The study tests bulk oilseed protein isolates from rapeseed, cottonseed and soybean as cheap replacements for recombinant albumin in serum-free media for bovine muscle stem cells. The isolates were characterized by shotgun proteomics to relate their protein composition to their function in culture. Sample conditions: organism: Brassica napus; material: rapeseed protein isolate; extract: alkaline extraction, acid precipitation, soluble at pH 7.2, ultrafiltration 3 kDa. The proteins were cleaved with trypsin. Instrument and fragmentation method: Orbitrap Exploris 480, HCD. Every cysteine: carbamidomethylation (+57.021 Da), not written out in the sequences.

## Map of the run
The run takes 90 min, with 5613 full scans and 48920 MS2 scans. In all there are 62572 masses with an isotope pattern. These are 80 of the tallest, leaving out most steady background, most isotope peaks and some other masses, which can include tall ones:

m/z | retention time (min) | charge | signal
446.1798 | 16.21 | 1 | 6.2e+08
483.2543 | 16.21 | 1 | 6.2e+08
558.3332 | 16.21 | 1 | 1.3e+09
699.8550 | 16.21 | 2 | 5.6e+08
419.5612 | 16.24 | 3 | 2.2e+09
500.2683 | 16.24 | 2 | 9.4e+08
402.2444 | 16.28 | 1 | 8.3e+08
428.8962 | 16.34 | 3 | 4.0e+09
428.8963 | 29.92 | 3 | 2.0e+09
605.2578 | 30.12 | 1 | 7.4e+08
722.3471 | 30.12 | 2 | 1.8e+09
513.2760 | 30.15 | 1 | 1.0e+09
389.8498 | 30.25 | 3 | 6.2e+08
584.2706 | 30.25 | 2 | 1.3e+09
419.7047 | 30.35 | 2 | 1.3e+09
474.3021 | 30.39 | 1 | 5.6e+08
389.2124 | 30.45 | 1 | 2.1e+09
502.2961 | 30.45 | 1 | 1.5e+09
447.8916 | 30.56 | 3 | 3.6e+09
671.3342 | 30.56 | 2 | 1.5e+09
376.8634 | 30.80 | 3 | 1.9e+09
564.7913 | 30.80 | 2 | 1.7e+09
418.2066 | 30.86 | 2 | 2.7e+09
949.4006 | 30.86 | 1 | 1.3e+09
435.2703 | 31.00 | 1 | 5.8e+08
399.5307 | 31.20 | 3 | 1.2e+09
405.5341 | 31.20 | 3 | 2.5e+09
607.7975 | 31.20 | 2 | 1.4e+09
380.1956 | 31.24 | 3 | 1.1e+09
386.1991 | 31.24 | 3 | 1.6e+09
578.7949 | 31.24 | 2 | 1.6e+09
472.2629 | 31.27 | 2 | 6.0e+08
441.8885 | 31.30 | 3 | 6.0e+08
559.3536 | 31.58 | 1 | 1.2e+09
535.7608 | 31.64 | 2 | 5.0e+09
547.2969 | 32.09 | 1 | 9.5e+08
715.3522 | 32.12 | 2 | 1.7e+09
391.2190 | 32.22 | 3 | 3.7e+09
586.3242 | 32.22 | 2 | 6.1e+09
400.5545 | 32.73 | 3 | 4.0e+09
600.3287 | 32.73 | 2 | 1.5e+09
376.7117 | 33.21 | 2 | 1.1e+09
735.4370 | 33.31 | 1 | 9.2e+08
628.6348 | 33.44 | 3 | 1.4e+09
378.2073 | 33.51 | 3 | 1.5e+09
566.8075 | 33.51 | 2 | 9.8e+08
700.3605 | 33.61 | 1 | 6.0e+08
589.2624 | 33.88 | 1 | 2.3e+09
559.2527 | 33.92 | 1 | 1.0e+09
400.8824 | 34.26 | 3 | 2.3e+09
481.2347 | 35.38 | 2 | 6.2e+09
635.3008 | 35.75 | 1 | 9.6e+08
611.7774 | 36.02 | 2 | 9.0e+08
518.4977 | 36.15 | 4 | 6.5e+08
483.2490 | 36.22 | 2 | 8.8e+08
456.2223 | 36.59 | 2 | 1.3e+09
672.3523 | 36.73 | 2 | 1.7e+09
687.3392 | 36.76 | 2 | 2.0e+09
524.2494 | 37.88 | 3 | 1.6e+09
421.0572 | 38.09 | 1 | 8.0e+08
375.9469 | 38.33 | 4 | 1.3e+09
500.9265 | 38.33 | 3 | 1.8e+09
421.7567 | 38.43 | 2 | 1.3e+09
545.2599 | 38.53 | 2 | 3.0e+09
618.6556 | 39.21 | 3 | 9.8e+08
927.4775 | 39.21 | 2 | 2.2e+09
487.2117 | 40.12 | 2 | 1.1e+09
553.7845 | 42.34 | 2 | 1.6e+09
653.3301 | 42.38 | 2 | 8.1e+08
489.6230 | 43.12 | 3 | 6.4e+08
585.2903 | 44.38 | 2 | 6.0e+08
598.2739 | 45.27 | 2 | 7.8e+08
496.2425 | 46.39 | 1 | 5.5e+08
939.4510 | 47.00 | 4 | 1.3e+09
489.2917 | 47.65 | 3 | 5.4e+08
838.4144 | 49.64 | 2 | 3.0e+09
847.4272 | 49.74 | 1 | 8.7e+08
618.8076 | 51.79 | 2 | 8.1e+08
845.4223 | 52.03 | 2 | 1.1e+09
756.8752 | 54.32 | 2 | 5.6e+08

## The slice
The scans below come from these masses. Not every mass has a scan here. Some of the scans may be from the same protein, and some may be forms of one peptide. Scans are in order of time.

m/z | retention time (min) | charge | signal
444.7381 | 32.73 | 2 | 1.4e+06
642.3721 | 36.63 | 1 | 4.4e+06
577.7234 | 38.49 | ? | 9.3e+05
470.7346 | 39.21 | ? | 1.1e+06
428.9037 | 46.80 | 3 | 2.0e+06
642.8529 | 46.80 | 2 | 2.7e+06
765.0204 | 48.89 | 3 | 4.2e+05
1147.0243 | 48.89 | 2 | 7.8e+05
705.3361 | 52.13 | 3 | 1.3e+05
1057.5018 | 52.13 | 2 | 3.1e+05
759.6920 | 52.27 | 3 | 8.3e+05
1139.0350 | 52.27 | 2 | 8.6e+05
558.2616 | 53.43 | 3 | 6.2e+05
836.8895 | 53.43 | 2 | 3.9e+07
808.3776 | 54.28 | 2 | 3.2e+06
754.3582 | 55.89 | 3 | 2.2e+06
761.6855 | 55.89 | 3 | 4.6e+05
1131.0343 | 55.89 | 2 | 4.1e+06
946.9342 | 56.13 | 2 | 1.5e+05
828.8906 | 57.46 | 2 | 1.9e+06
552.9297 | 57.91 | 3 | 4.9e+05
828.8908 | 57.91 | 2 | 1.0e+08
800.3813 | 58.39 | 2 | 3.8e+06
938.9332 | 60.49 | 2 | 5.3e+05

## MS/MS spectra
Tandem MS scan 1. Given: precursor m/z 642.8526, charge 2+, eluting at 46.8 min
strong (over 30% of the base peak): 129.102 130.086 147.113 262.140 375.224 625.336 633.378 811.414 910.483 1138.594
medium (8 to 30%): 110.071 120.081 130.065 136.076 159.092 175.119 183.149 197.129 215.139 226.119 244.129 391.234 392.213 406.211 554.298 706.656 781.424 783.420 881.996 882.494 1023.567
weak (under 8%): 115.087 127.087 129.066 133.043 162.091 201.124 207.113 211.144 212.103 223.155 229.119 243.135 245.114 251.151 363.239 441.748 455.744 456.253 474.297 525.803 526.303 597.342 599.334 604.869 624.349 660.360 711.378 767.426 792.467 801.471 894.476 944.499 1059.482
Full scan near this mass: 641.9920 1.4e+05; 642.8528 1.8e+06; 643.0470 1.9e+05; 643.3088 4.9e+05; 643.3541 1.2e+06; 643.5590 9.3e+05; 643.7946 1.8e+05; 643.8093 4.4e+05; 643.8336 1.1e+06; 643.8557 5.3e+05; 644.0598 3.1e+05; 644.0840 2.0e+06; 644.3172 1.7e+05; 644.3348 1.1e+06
Putative peptide: KAFTHPEVIDK
Estimated confidence: 60%
Alternative assignments: DLSRKFYLDK 10%
Source protein: BTB domain-containing protein (HID58_028239, A0ABQ8CB67), if the peptide is right
Peak labels (first sequence): 110.071 immonium H, 120.081 immonium F, 129.102 y1-H2O, 130.086 y1-NH3, 147.113 y1, 201.124 internal-EV-CO, 229.119 internal-EV, 244.129 y2-H2O, 245.114 y2-NH3, 262.140 y2, 375.224 y3, 406.211 b7 2+, 455.744 b8 2+, 474.297 y4, 783.420 a7, 811.414 b7, 882.494 a8, 910.483 b8, 1023.567 b9, 1138.594 b10

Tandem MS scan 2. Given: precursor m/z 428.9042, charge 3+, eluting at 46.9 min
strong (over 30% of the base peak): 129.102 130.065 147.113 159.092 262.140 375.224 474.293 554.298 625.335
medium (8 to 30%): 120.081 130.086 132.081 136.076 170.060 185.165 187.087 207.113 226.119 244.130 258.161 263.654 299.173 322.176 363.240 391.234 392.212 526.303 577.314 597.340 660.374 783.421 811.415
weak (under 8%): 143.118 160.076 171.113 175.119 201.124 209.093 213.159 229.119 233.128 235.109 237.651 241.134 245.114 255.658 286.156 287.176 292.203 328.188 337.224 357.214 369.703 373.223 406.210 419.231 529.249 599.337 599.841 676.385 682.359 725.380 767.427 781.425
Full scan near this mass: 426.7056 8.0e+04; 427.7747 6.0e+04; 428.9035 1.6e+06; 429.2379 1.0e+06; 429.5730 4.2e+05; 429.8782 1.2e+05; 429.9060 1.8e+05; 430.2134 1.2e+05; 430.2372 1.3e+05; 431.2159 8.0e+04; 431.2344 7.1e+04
Putative peptide: KAFTHPEVIDK
Estimated confidence: 98%
Source protein: BTB domain-containing protein (HID58_028239, A0ABQ8CB67)
Peak labels: 120.081 immonium F, 129.102 y1-H2O, 130.086 y1-NH3, 147.113 y1, 237.651 y4 2+, 244.130 y2-H2O, 245.114 y2-NH3, 262.140 y2, 328.188 internal-VID, 357.214 y3-H2O, 375.224 y3, 406.210 b7 2+, 419.231 y7 2+, 474.293 y4, 682.359 b6, 783.421 a7, 811.415 b7

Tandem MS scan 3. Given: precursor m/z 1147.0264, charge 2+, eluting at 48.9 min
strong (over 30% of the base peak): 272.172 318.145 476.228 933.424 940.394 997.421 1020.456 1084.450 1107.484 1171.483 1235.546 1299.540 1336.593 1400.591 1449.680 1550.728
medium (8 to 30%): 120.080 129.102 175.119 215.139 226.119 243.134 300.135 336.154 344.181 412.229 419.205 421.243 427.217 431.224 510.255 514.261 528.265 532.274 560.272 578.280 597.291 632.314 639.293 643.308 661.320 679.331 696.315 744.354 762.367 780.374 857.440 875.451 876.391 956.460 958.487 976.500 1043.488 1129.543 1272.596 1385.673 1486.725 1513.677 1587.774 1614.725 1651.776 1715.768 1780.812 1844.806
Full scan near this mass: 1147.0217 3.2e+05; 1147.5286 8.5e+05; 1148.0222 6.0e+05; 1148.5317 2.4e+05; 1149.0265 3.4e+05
Putative peptide: FSTLETTLTQSSGPM(ox)GYGM(ox)PR
Estimated confidence: 99%
Source protein: Cruciferin CRU4 (CRU4, P33522)
Peak labels: 120.080 immonium F, 175.119 y1, 215.139 internal-TL, 243.134 internal-LE, 272.172 y2, 318.145 b3-H2O, 336.154 b3, 344.181 internal-TLE, 412.229 y4-CH4SO, 419.205 y3, 431.224 b4-H2O, 476.228 y4, 560.272 b5-H2O, 578.280 b5, 632.314 y6-CH4SO, 639.293 y5, 661.320 b6-H2O, 679.331 b6, 696.315 y6, 762.367 b7-H2O, 780.374 b7, 875.451 b8-H2O, 933.424 y9-CH4SO, 940.394 y8, 976.500 b9-H2O, 997.421 y9, 1020.456 y10-CH4SO, 1084.450 y10, 1107.484 y11-CH4SO, 1171.483 y11, 1235.546 y12-CH4SO, 1299.540 y12, 1336.593 y13-CH4SO, 1400.591 y13, 1449.680 y14-CH4SO, 1513.677 y14, 1550.728 y15-CH4SO, 1614.725 y15, 1651.776 y16-CH4SO, 1715.768 y16, 1780.812 y17-CH4SO, 1844.806 y17

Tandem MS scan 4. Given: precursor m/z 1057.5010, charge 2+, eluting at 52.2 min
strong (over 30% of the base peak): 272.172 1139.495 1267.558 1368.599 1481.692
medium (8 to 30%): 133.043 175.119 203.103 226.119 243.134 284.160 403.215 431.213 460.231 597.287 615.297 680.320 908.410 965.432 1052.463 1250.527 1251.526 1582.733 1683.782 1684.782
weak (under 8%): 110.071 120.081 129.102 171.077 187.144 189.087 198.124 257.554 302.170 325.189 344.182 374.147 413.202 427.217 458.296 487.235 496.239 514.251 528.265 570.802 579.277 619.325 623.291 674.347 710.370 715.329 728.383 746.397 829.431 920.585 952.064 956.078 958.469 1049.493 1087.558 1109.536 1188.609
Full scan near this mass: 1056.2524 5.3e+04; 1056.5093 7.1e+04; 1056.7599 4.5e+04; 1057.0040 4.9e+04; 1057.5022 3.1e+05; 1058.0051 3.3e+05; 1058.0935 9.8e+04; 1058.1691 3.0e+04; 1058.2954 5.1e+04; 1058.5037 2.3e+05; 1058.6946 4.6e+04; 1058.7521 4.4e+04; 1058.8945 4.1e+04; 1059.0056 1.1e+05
Compared with scan 3, the neutral mass is about 179.05 Da lighter. The peaks in common include that scan's y1 and y2. Moved by the same mass: scan 3's y5 to 460.231 (y4 here).
Putative peptide: STLETTLTQSSGPMGYGMPR
Estimated confidence: 99%
Source protein: Cruciferin CRU4 (CRU4, P33522)
Peak labels: 171.077 b2-H2O, 175.119 y1, 189.087 b2, 203.103 internal-TT, 243.134 internal-LE, 272.172 y2, 284.160 b3-H2O, 302.170 b3, 344.182 internal-TLE, 403.215 y3, 413.202 b4-H2O, 431.213 b4, 460.231 y4, 514.251 b5-H2O, 615.297 b6-H2O, 623.291 y5, 680.320 y6, 728.383 b7-H2O, 746.397 b7, 829.431 b8-H2O, 908.410 y8, 958.469 b9-NH3, 965.432 y9, 1052.463 y10, 1139.495 y11, 1250.527 y12-NH3, 1251.526 y12-NH3 iso1, 1267.558 y12, 1368.599 y13, 1481.692 y14, 1582.733 y15, 1683.782 y16, 1684.782 y16 iso1

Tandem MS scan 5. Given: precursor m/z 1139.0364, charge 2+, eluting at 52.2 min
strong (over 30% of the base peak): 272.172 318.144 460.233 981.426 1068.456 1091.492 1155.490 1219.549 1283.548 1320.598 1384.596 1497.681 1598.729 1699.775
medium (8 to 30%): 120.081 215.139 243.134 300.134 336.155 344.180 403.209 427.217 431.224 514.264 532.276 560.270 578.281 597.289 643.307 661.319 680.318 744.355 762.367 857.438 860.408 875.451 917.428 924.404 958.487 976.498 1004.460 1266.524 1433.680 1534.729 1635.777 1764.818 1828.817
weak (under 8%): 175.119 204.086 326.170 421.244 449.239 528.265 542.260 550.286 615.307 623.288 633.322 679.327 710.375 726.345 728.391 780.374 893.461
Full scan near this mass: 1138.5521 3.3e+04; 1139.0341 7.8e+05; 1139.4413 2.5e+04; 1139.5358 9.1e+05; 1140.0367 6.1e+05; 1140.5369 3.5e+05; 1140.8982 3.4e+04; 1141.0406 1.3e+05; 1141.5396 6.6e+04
Against scan 3, the neutral mass is about 15.98 Da lighter. Shared peaks include scan 3's b3, b5, b6, b7, y1 and y2. Shifted by that mass: scan 3's y8 to 924.404, y9 to 981.426, y10 to 1068.456, y11 to 1155.490, y12 to 1283.548.
Putative peptide: FSTLETTLTQSSGPM(ox)GYGMPR
Estimated confidence: 90%
Source protein: Cruciferin CRU4 (CRU4, P33522)
Peak labels: 120.081 immonium F, 175.119 y1, 215.139 internal-TL, 243.134 internal-LE, 272.172 y2, 318.144 b3-H2O, 326.170 internal-TLE-H2O, 336.155 b3, 344.180 internal-TLE, 403.209 y3, 421.244 a4, 431.224 b4-H2O, 449.239 b4, 460.233 y4, 550.286 a5, 560.270 b5-H2O, 578.281 b5, 661.319 b6-H2O, 679.327 b6, 680.318 y6, 762.367 b7-H2O, 780.374 b7, 860.408 y8-CH4SO, 875.451 b8-H2O, 893.461 b8, 917.428 y9-CH4SO, 924.404 y8, 976.498 b9-H2O, 981.426 y9, 1004.460 y10-CH4SO, 1068.456 y10, 1091.492 y11-CH4SO, 1155.490 y11, 1219.549 y12-CH4SO, 1266.524 y12-NH3, 1283.548 y12, 1320.598 y13-CH4SO, 1384.596 y13, 1433.680 b14-NH3, 1497.681 y14, 1534.729 y15-CH4SO, 1598.729 y15, 1635.777 y16-CH4SO, 1699.775 y16, 1764.818 y17-CH4SO, 1828.817 y17

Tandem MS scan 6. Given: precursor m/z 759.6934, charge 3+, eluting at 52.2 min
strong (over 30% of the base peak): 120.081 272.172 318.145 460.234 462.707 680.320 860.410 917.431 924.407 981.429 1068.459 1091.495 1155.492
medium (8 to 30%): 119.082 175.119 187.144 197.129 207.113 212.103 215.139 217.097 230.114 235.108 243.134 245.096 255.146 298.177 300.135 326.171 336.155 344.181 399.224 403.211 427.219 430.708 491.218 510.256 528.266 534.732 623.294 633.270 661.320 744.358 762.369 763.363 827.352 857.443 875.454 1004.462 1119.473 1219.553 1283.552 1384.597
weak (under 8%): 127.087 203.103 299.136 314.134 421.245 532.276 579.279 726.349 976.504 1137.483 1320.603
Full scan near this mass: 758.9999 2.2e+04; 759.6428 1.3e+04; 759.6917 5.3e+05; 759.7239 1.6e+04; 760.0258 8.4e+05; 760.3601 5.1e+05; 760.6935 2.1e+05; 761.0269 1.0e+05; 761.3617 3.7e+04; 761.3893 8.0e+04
The same neutral mass as scan 5, at another charge and at about the same time. Recurring here: scan 5's y4, y6, y8, y9, y10, y11, y12 and y13.
Putative peptide: FSTLETTLTQSSGPM(ox)GYGMPR
Estimated confidence: 90%
Source protein: Cruciferin CRU4 (CRU4, P33522)
Peak labels: 120.081 immonium F, 175.119 y1, 187.144 internal-TL-CO, 197.129 internal-TL-H2O, 203.103 internal-TT, 207.113 a2, 212.103 internal-TQ-H2O, 215.139 internal-TL, 217.097 b2-H2O, 230.114 internal-TQ, 235.108 b2, 243.134 internal-LE, 245.096 internal-PM(ox), 255.146 y2-NH3, 272.172 y2, 318.145 b3-H2O, 326.171 internal-TLE-H2O, 336.155 b3, 344.181 internal-TLE, 403.211 y3, 430.708 y8-CH4SO 2+, 460.234 y4, 462.707 y8 2+, 491.218 y9 2+, 534.732 y10 2+, 623.294 y5, 633.270 y12-H2O 2+, 661.320 b6-H2O, 680.320 y6, 762.369 b7-H2O, 827.352 y7, 860.410 y8-CH4SO, 875.454 b8-H2O, 917.431 y9-CH4SO, 924.407 y8, 976.504 b9-H2O, 981.429 y9, 1004.462 y10-CH4SO, 1068.459 y10, 1091.495 y11-CH4SO, 1137.483 y11-H2O, 1155.492 y11, 1219.553 y12-CH4SO, 1283.552 y12, 1320.603 y13-CH4SO, 1384.597 y13

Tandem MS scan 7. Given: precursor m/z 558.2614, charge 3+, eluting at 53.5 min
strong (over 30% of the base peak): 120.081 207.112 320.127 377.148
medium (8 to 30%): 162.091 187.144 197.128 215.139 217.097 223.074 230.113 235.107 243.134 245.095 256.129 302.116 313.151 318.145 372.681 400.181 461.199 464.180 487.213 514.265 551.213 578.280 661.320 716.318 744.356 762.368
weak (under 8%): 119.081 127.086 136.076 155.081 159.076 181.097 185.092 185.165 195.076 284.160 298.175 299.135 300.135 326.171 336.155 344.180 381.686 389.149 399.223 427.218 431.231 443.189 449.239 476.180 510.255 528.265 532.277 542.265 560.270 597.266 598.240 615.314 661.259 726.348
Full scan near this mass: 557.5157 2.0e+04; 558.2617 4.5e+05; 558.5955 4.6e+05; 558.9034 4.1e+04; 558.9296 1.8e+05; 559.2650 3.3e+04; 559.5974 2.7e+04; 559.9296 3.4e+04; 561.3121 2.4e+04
Compared with scan 5, the neutral mass is about 604.30 Da lighter. The peaks in common include that scan's b3, b4 and b5.
Putative peptide: FSTLETTLTQSSGPM(ox)G
Estimated confidence: 98%
Source protein: Cruciferin CRU4 (CRU4, P33522)
Peak labels: 120.081 immonium F, 127.086 internal-GP-CO, 155.081 internal-GP, 159.076 y2-CH4SO, 187.144 internal-TL-CO, 197.128 internal-TL-H2O, 207.112 a2, 215.139 internal-TL, 217.097 b2-H2O, 223.074 y2, 230.113 internal-TQ, 235.107 b2, 243.134 internal-LE, 245.095 internal-PM(ox), 256.129 y3-CH4SO, 302.116 y3-H2O, 313.151 y4-CH4SO, 318.145 b3-H2O, 320.127 y3, 326.171 internal-TLE-H2O, 336.155 b3, 344.180 internal-TLE, 377.148 y4, 389.149 internal-SGPM(ox), 400.181 y5-CH4SO, 431.231 b4-H2O, 449.239 b4, 464.180 y5, 487.213 y6-CH4SO, 551.213 y6, 560.270 b5-H2O, 578.280 b5, 661.259 y7-H2O, 661.320 b6-H2O, 716.318 y8-CH4SO, 762.368 b7-H2O

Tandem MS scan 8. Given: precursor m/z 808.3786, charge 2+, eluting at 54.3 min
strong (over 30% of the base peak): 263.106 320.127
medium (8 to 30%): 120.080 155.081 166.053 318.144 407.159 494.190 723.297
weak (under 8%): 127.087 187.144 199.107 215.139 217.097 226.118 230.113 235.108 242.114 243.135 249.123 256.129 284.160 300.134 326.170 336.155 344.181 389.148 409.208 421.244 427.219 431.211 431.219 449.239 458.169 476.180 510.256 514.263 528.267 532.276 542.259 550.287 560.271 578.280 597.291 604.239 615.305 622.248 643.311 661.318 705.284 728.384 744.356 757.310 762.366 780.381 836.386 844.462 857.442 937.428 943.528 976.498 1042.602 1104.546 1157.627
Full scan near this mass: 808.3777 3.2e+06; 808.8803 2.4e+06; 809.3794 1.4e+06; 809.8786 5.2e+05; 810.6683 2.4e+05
Relative to scan 7, this peptide measures about 57.02 Da lighter. The peaks in common include that scan's b2, b3, b4 and b5. Moved by the same mass: scan 7's y2 to 166.053 (y1 here), y3 to 263.106 (y2 here), y4 to 320.127 (y3 here), y5 to 407.159 (y4 here), y6 to 494.190 (y5 here).
Putative peptide: FSTLETTLTQSSGPM(ox)
Estimated confidence: 99%
Source protein: Cruciferin CRU4 (CRU4, P33522)
Peak labels: 120.080 immonium F, 127.087 internal-GP-CO, 155.081 internal-GP, 166.053 y1, 187.144 internal-TL-CO, 199.107 y2-CH4SO, 215.139 internal-TL, 217.097 b2-H2O, 230.113 internal-TQ, 235.108 b2, 242.114 internal-SGP, 243.135 internal-LE, 256.129 y3-CH4SO, 263.106 y2, 318.144 b3-H2O, 320.127 y3, 326.170 internal-TLE-H2O, 336.155 b3, 344.181 internal-TLE, 389.148 y4-H2O, 407.159 y4, 421.244 a4, 431.211 internal-STLE, 449.239 b4, 476.180 y5-H2O, 494.190 y5, 550.287 a5, 560.271 b5-H2O, 578.280 b5, 604.239 y6-H2O, 622.248 y6, 661.318 b6-H2O, 705.284 y7-H2O, 723.297 y7, 762.366 b7-H2O, 780.381 b7, 836.386 y8, 937.428 y9, 976.498 b9-H2O, 1104.546 b10-H2O

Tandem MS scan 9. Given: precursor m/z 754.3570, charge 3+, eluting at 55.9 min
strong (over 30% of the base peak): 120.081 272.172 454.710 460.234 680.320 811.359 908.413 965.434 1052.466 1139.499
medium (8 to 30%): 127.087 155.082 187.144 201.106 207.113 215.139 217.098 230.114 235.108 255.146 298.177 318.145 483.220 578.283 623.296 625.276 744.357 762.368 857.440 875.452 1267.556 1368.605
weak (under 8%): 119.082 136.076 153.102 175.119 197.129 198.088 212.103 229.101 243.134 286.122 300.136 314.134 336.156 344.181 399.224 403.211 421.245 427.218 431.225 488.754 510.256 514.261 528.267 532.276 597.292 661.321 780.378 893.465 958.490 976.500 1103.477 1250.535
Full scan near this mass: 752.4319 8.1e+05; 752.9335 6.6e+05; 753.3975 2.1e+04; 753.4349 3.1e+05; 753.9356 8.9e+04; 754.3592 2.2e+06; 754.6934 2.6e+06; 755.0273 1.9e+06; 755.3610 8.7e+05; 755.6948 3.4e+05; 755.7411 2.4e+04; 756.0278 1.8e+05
Compared with scan 5, this peptide measures about 16.01 Da lighter. Recurring here: scan 5's b5, b7, b8, y1, y2, y3, y4 and y6. Moved by the same mass: that scan's y8 to 908.413, y9 to 965.434, y10 to 1052.466, y11 to 1139.499, y12 to 1267.556.
Putative peptide: FSTLETTLTQSSGPMGYGMPR
Estimated confidence: 99%
Source protein: Cruciferin CRU4 (CRU4, P33522)
Peak labels: 120.081 immonium F, 127.087 internal-GP-CO, 136.076 immonium Y, 155.082 internal-GP, 175.119 y1, 187.144 internal-TL-CO, 197.129 internal-TL-H2O, 201.106 internal-PM-CO, 207.113 a2, 212.103 internal-TQ-H2O, 215.139 internal-TL, 217.098 b2-H2O, 229.101 internal-PM, 230.114 internal-TQ, 235.108 b2, 243.134 internal-LE, 255.146 y2-NH3, 272.172 y2, 286.122 internal-GPM, 318.145 b3-H2O, 336.156 b3, 344.181 internal-TLE, 403.211 y3, 431.225 b4-H2O, 454.710 y8 2+, 460.234 y4, 483.220 y9 2+, 578.283 b5, 623.296 y5, 625.276 y12-H2O 2+, 661.321 b6-H2O, 680.320 y6, 762.368 b7-H2O, 780.378 b7, 811.359 y7, 875.452 b8-H2O, 893.465 b8, 908.413 y8, 965.434 y9, 976.500 b9-H2O, 1052.466 y10, 1139.499 y11, 1250.535 y12-NH3, 1267.556 y12, 1368.605 y13

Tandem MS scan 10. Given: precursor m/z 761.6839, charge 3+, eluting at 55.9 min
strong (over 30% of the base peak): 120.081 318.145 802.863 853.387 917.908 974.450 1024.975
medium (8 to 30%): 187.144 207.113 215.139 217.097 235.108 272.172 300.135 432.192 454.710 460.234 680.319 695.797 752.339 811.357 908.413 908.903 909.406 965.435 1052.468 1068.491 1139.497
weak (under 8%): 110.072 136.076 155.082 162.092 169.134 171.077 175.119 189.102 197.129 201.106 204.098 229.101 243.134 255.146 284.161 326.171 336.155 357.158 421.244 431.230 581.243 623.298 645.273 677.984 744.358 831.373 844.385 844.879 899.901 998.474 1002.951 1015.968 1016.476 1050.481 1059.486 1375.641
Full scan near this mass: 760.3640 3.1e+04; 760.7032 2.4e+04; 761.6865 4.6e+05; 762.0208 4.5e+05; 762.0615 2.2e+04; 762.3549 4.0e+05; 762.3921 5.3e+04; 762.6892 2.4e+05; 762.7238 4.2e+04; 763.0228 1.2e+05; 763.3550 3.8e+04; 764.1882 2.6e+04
Putative peptide: not identified

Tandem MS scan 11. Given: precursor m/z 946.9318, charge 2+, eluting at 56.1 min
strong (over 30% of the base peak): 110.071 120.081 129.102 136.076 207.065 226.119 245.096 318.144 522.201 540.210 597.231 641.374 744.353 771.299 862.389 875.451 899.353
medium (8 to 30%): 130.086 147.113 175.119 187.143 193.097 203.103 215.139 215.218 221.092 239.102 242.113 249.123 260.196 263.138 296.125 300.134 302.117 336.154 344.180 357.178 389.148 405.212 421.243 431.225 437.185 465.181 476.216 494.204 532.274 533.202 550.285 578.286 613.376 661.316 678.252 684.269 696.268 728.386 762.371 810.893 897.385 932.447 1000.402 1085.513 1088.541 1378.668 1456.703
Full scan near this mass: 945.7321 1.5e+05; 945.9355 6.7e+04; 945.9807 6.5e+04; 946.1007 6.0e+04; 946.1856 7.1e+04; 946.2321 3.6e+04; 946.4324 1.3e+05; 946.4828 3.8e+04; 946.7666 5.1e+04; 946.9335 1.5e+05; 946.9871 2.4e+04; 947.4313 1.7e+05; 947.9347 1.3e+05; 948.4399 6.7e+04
Against scan 7, this peptide measures about 220.09 Da heavier. Recurring here: that scan's b3 and b5. Moved by the same mass: scan 7's y3 to 540.210 (y5 here), y4 to 597.231 (y6 here), y5 to 684.269 (y7 here), y6 to 771.299 (y8 here).
Putative peptide: FSTLETTLTQSSGPM(ox)GYG
Estimated confidence: 90%
Alternative assignments: FSTLETTLTQSSGP(ox)MGYG 5%
Source protein: Cruciferin CRU4 (CRU4, P33522)
Peak labels (first sequence): 120.081 immonium F, 136.076 immonium Y, 221.092 y2-H2O, 239.102 y2, 242.113 internal-SGP, 296.125 y3, 302.117 internal-GPM(ox), 318.144 b3-H2O, 336.154 b3, 344.180 internal-TLE, 389.148 internal-SGPM(ox), 431.225 b4-H2O, 465.181 internal-PM(ox)GY, 476.216 y5-CH4SO, 540.210 y5, 550.285 a5, 578.286 b5, 597.231 y6, 661.316 b6-H2O, 684.269 y7, 762.371 b7-H2O, 771.299 y8, 875.451 b8-H2O, 899.353 y9, 1000.402 y10

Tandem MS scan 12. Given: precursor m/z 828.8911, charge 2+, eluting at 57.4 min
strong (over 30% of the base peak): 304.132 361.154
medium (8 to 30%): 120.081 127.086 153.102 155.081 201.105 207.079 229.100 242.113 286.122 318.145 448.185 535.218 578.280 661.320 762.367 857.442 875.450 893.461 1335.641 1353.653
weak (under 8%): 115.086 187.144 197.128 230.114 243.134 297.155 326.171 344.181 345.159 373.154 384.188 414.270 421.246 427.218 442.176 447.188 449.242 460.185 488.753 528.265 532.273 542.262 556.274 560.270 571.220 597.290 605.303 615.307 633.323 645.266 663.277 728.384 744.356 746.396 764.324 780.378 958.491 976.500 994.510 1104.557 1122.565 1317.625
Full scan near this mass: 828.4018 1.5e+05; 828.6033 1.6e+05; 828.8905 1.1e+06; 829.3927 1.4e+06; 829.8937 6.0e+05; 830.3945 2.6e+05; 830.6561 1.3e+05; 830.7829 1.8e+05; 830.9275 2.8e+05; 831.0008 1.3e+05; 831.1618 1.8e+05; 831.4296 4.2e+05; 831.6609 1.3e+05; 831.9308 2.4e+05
Relative to scan 7, this peptide measures about 15.99 Da lighter. Recurring here: scan 7's b4 and b5. Moved by the same mass: that scan's y2 to 207.079, y3 to 304.132, y4 to 361.154, y5 to 448.185, y6 to 535.218.
Putative peptide: FSTLETTLTQSSGPMG
Estimated confidence: 99%
Source protein: Cruciferin CRU4 (CRU4, P33522)
Peak labels: 120.081 immonium F, 127.086 internal-GP-CO, 155.081 internal-GP, 201.105 internal-PM-CO, 207.079 y2, 229.100 internal-PM, 230.114 internal-TQ, 242.113 internal-SGP, 243.134 internal-LE, 286.122 y3-H2O, 304.132 y3, 318.145 b3-H2O, 326.171 internal-TLE-H2O, 344.181 internal-TLE, 361.154 y4, 373.154 internal-SGPM, 421.246 a4, 448.185 y5, 449.242 b4, 535.218 y6, 560.270 b5-H2O, 578.280 b5, 645.266 y7-H2O, 661.320 b6-H2O, 663.277 y7, 762.367 b7-H2O, 764.324 y8, 780.378 b7, 875.450 b8-H2O, 893.461 b8, 976.500 b9-H2O, 994.510 b9, 1104.557 b10-H2O, 1122.565 b10, 1335.641 b13-H2O, 1353.653 b13

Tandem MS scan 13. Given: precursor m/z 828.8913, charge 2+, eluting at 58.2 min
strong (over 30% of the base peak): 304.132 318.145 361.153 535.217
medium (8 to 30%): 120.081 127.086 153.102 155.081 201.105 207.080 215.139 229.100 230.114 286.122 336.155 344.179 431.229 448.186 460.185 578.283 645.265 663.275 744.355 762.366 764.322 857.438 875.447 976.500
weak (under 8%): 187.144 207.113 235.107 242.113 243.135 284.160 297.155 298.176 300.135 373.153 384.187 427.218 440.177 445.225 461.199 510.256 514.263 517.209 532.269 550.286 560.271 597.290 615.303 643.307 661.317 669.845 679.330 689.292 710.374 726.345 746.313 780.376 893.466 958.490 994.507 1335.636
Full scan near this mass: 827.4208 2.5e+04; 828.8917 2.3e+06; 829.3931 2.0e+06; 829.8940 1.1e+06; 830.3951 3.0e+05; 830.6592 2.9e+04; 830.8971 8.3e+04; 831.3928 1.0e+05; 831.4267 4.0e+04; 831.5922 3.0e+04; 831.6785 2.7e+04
Same precursor as scan 12. The peaks in common include scan 12's b9, y2, y3, y4, y5, y6, y7 and y8.
Putative peptide: FSTLETTLTQSSGPMG
Estimated confidence: 99%
Source protein: Cruciferin CRU4 (CRU4, P33522)
Peak labels: 120.081 immonium F, 127.086 internal-GP-CO, 155.081 internal-GP, 187.144 internal-TL-CO, 201.105 internal-PM-CO, 207.080 y2, 207.113 a2, 215.139 internal-TL, 229.100 internal-PM, 230.114 internal-TQ, 235.107 b2, 242.113 internal-SGP, 243.135 internal-LE, 286.122 y3-H2O, 304.132 y3, 318.145 b3-H2O, 336.155 b3, 344.179 internal-TLE, 361.153 y4, 373.153 internal-SGPM, 431.229 b4-H2O, 445.225 internal-TLET, 448.186 y5, 517.209 y6-H2O, 535.217 y6, 550.286 a5, 560.271 b5-H2O, 578.283 b5, 645.265 y7-H2O, 661.317 b6-H2O, 663.275 y7, 679.330 b6, 746.313 y8-H2O, 762.366 b7-H2O, 764.322 y8, 780.376 b7, 875.447 b8-H2O, 893.466 b8, 976.500 b9-H2O, 994.507 b9, 1335.636 b13-H2O

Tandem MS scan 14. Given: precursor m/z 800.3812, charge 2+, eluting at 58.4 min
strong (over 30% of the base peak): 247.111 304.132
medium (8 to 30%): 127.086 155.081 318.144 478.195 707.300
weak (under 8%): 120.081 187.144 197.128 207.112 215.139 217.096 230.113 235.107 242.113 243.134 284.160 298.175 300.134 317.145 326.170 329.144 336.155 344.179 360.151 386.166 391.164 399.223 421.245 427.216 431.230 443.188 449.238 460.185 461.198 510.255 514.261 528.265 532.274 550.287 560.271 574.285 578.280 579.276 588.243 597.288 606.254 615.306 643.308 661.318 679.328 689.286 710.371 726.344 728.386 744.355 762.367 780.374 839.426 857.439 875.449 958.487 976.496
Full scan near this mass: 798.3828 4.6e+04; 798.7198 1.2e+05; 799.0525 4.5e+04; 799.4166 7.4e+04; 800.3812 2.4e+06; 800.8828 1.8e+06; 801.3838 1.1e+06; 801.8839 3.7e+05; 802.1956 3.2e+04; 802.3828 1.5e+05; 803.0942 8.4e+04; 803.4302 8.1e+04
Relative to scan 8, this peptide measures about 15.99 Da lighter. Recurring here: that scan's b2, b3, b4, b5 and b7. Moved by the same mass: that scan's y2 to 247.111, y3 to 304.132, y4 to 391.164, y5 to 478.195, y6 to 606.254.
Putative peptide: FSTLETTLTQSSGPM
Estimated confidence: 99%
Source protein: Cruciferin CRU4 (CRU4, P33522)
Peak labels: 120.081 immonium F, 127.086 internal-GP-CO, 155.081 internal-GP, 187.144 internal-TL-CO, 197.128 internal-TL-H2O, 207.112 a2, 215.139 internal-TL, 217.096 b2-H2O, 230.113 internal-TQ, 235.107 b2, 242.113 internal-SGP, 243.134 internal-LE, 247.111 y2, 304.132 y3, 317.145 internal-TQS, 318.144 b3-H2O, 326.170 internal-TLE-H2O, 329.144 internal-SSGP, 336.155 b3, 344.179 internal-TLE, 360.151 internal-QSSG, 391.164 y4, 421.245 a4, 431.230 b4-H2O, 449.238 b4, 460.185 y5-H2O, 478.195 y5, 550.287 a5, 560.271 b5-H2O, 578.280 b5, 588.243 y6-H2O, 606.254 y6, 661.318 b6-H2O, 679.328 b6, 689.286 y7-H2O, 707.300 y7, 762.367 b7-H2O, 780.374 b7, 875.449 b8-H2O, 976.496 b9-H2O

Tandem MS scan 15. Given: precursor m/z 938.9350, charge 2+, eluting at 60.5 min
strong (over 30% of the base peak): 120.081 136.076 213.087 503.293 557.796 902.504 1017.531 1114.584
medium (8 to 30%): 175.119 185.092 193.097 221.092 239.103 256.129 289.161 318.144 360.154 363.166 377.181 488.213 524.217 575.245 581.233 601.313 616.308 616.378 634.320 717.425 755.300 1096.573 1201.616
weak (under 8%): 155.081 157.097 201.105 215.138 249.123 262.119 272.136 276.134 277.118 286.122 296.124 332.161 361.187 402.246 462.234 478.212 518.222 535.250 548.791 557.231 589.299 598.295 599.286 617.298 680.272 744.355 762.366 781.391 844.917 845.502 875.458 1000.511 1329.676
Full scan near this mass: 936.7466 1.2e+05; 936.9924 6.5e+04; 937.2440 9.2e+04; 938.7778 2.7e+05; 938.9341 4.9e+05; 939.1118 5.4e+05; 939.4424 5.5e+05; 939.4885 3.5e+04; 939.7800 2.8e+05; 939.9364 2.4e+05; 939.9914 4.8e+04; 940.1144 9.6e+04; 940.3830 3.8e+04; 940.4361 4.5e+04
Relative to scan 11, this peptide measures about 15.99 Da lighter. Recurring here: scan 11's y2 and y3. Moved by the same mass: scan 11's y5 to 524.217, y6 to 581.233, y8 to 755.300.
Putative peptide: FSTLETTLTQSSGPMGYG
Estimated confidence: 90%
Source protein: Cruciferin CRU4 (CRU4, P33522)
Peak labels: 120.081 immonium F, 136.076 immonium Y, 221.092 y2-H2O, 239.103 y2, 296.124 y3, 318.144 b3-H2O, 524.217 y5, 581.233 y6, 755.300 y8, 762.366 b7-H2O, 875.458 b8-H2O

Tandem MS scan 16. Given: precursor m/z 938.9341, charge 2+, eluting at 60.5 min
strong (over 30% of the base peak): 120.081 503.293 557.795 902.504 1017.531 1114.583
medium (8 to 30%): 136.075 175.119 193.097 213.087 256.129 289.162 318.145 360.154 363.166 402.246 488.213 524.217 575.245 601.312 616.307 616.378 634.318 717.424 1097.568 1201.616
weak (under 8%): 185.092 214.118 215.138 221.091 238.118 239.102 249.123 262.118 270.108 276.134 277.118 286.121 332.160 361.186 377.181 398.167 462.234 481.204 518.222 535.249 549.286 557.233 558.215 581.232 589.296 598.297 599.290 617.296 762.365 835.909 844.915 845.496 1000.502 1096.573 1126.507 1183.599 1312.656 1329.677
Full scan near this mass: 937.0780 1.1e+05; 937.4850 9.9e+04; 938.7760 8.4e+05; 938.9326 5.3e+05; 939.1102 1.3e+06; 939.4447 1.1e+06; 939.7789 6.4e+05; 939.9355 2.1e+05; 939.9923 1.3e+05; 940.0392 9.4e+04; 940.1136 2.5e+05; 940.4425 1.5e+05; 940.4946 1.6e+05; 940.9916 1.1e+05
The same precursor as scan 15 and at about the same time. Recurring here: that scan's y2, y5 and y6.
Putative peptide: FSTLETTLTQSSGPMGYG
Estimated confidence: 60%
Source protein: Cruciferin CRU4 (CRU4, P33522), if the peptide is right
Peak labels: 120.081 immonium F, 136.075 immonium Y, 221.091 y2-H2O, 239.102 y2, 318.145 b3-H2O, 524.217 y5, 581.232 y6, 762.365 b7-H2O

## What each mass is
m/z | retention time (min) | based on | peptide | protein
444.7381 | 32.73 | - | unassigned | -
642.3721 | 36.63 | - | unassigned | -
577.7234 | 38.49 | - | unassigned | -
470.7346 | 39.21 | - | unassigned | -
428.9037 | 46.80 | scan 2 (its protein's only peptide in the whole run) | KAFTHPEVIDK | BTB domain-containing protein (A0ABQ8CB67) (rests on one peptide)
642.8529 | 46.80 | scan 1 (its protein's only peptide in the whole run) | KAFTHPEVIDK (uncertain) | BTB domain-containing protein (A0ABQ8CB67), if the peptide is right (rests on one peptide)
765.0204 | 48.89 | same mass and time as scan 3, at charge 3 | FSTLETTLTQSSGPM(ox)GYGM(ox)PR | CRU4
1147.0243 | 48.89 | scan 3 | FSTLETTLTQSSGPM(ox)GYGM(ox)PR | CRU4
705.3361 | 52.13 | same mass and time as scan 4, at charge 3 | STLETTLTQSSGPMGYGMPR | CRU4
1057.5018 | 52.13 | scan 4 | STLETTLTQSSGPMGYGMPR | CRU4
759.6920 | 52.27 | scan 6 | FSTLETTLTQSSGPM(ox)GYGMPR | CRU4
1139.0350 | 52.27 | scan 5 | FSTLETTLTQSSGPM(ox)GYGMPR | CRU4
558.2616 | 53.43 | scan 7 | FSTLETTLTQSSGPM(ox)G | CRU4
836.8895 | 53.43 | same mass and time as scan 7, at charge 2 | FSTLETTLTQSSGPM(ox)G | CRU4
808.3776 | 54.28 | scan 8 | FSTLETTLTQSSGPM(ox) | CRU4
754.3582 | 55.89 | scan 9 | FSTLETTLTQSSGPMGYGMPR | CRU4
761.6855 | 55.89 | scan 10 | unassigned | -
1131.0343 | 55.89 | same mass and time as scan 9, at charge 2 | FSTLETTLTQSSGPMGYGMPR | CRU4
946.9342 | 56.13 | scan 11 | FSTLETTLTQSSGPM(ox)GYG (site uncertain) | CRU4
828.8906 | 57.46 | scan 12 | FSTLETTLTQSSGPMG | CRU4
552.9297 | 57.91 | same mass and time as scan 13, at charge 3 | FSTLETTLTQSSGPMG | CRU4
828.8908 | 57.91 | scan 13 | FSTLETTLTQSSGPMG | CRU4
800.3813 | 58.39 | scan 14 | FSTLETTLTQSSGPM | CRU4
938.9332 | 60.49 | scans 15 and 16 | FSTLETTLTQSSGPMGYG | CRU4

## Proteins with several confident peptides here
- Scans 3, 4, 5, 6, 7, 8, 9, 11, 12, 13, 14 and 15: 5 peptides of Cruciferin CRU4 (CRU4, P33522). These scans cover residues 442-462 of its 465 residues. Scan 16 may belong here too.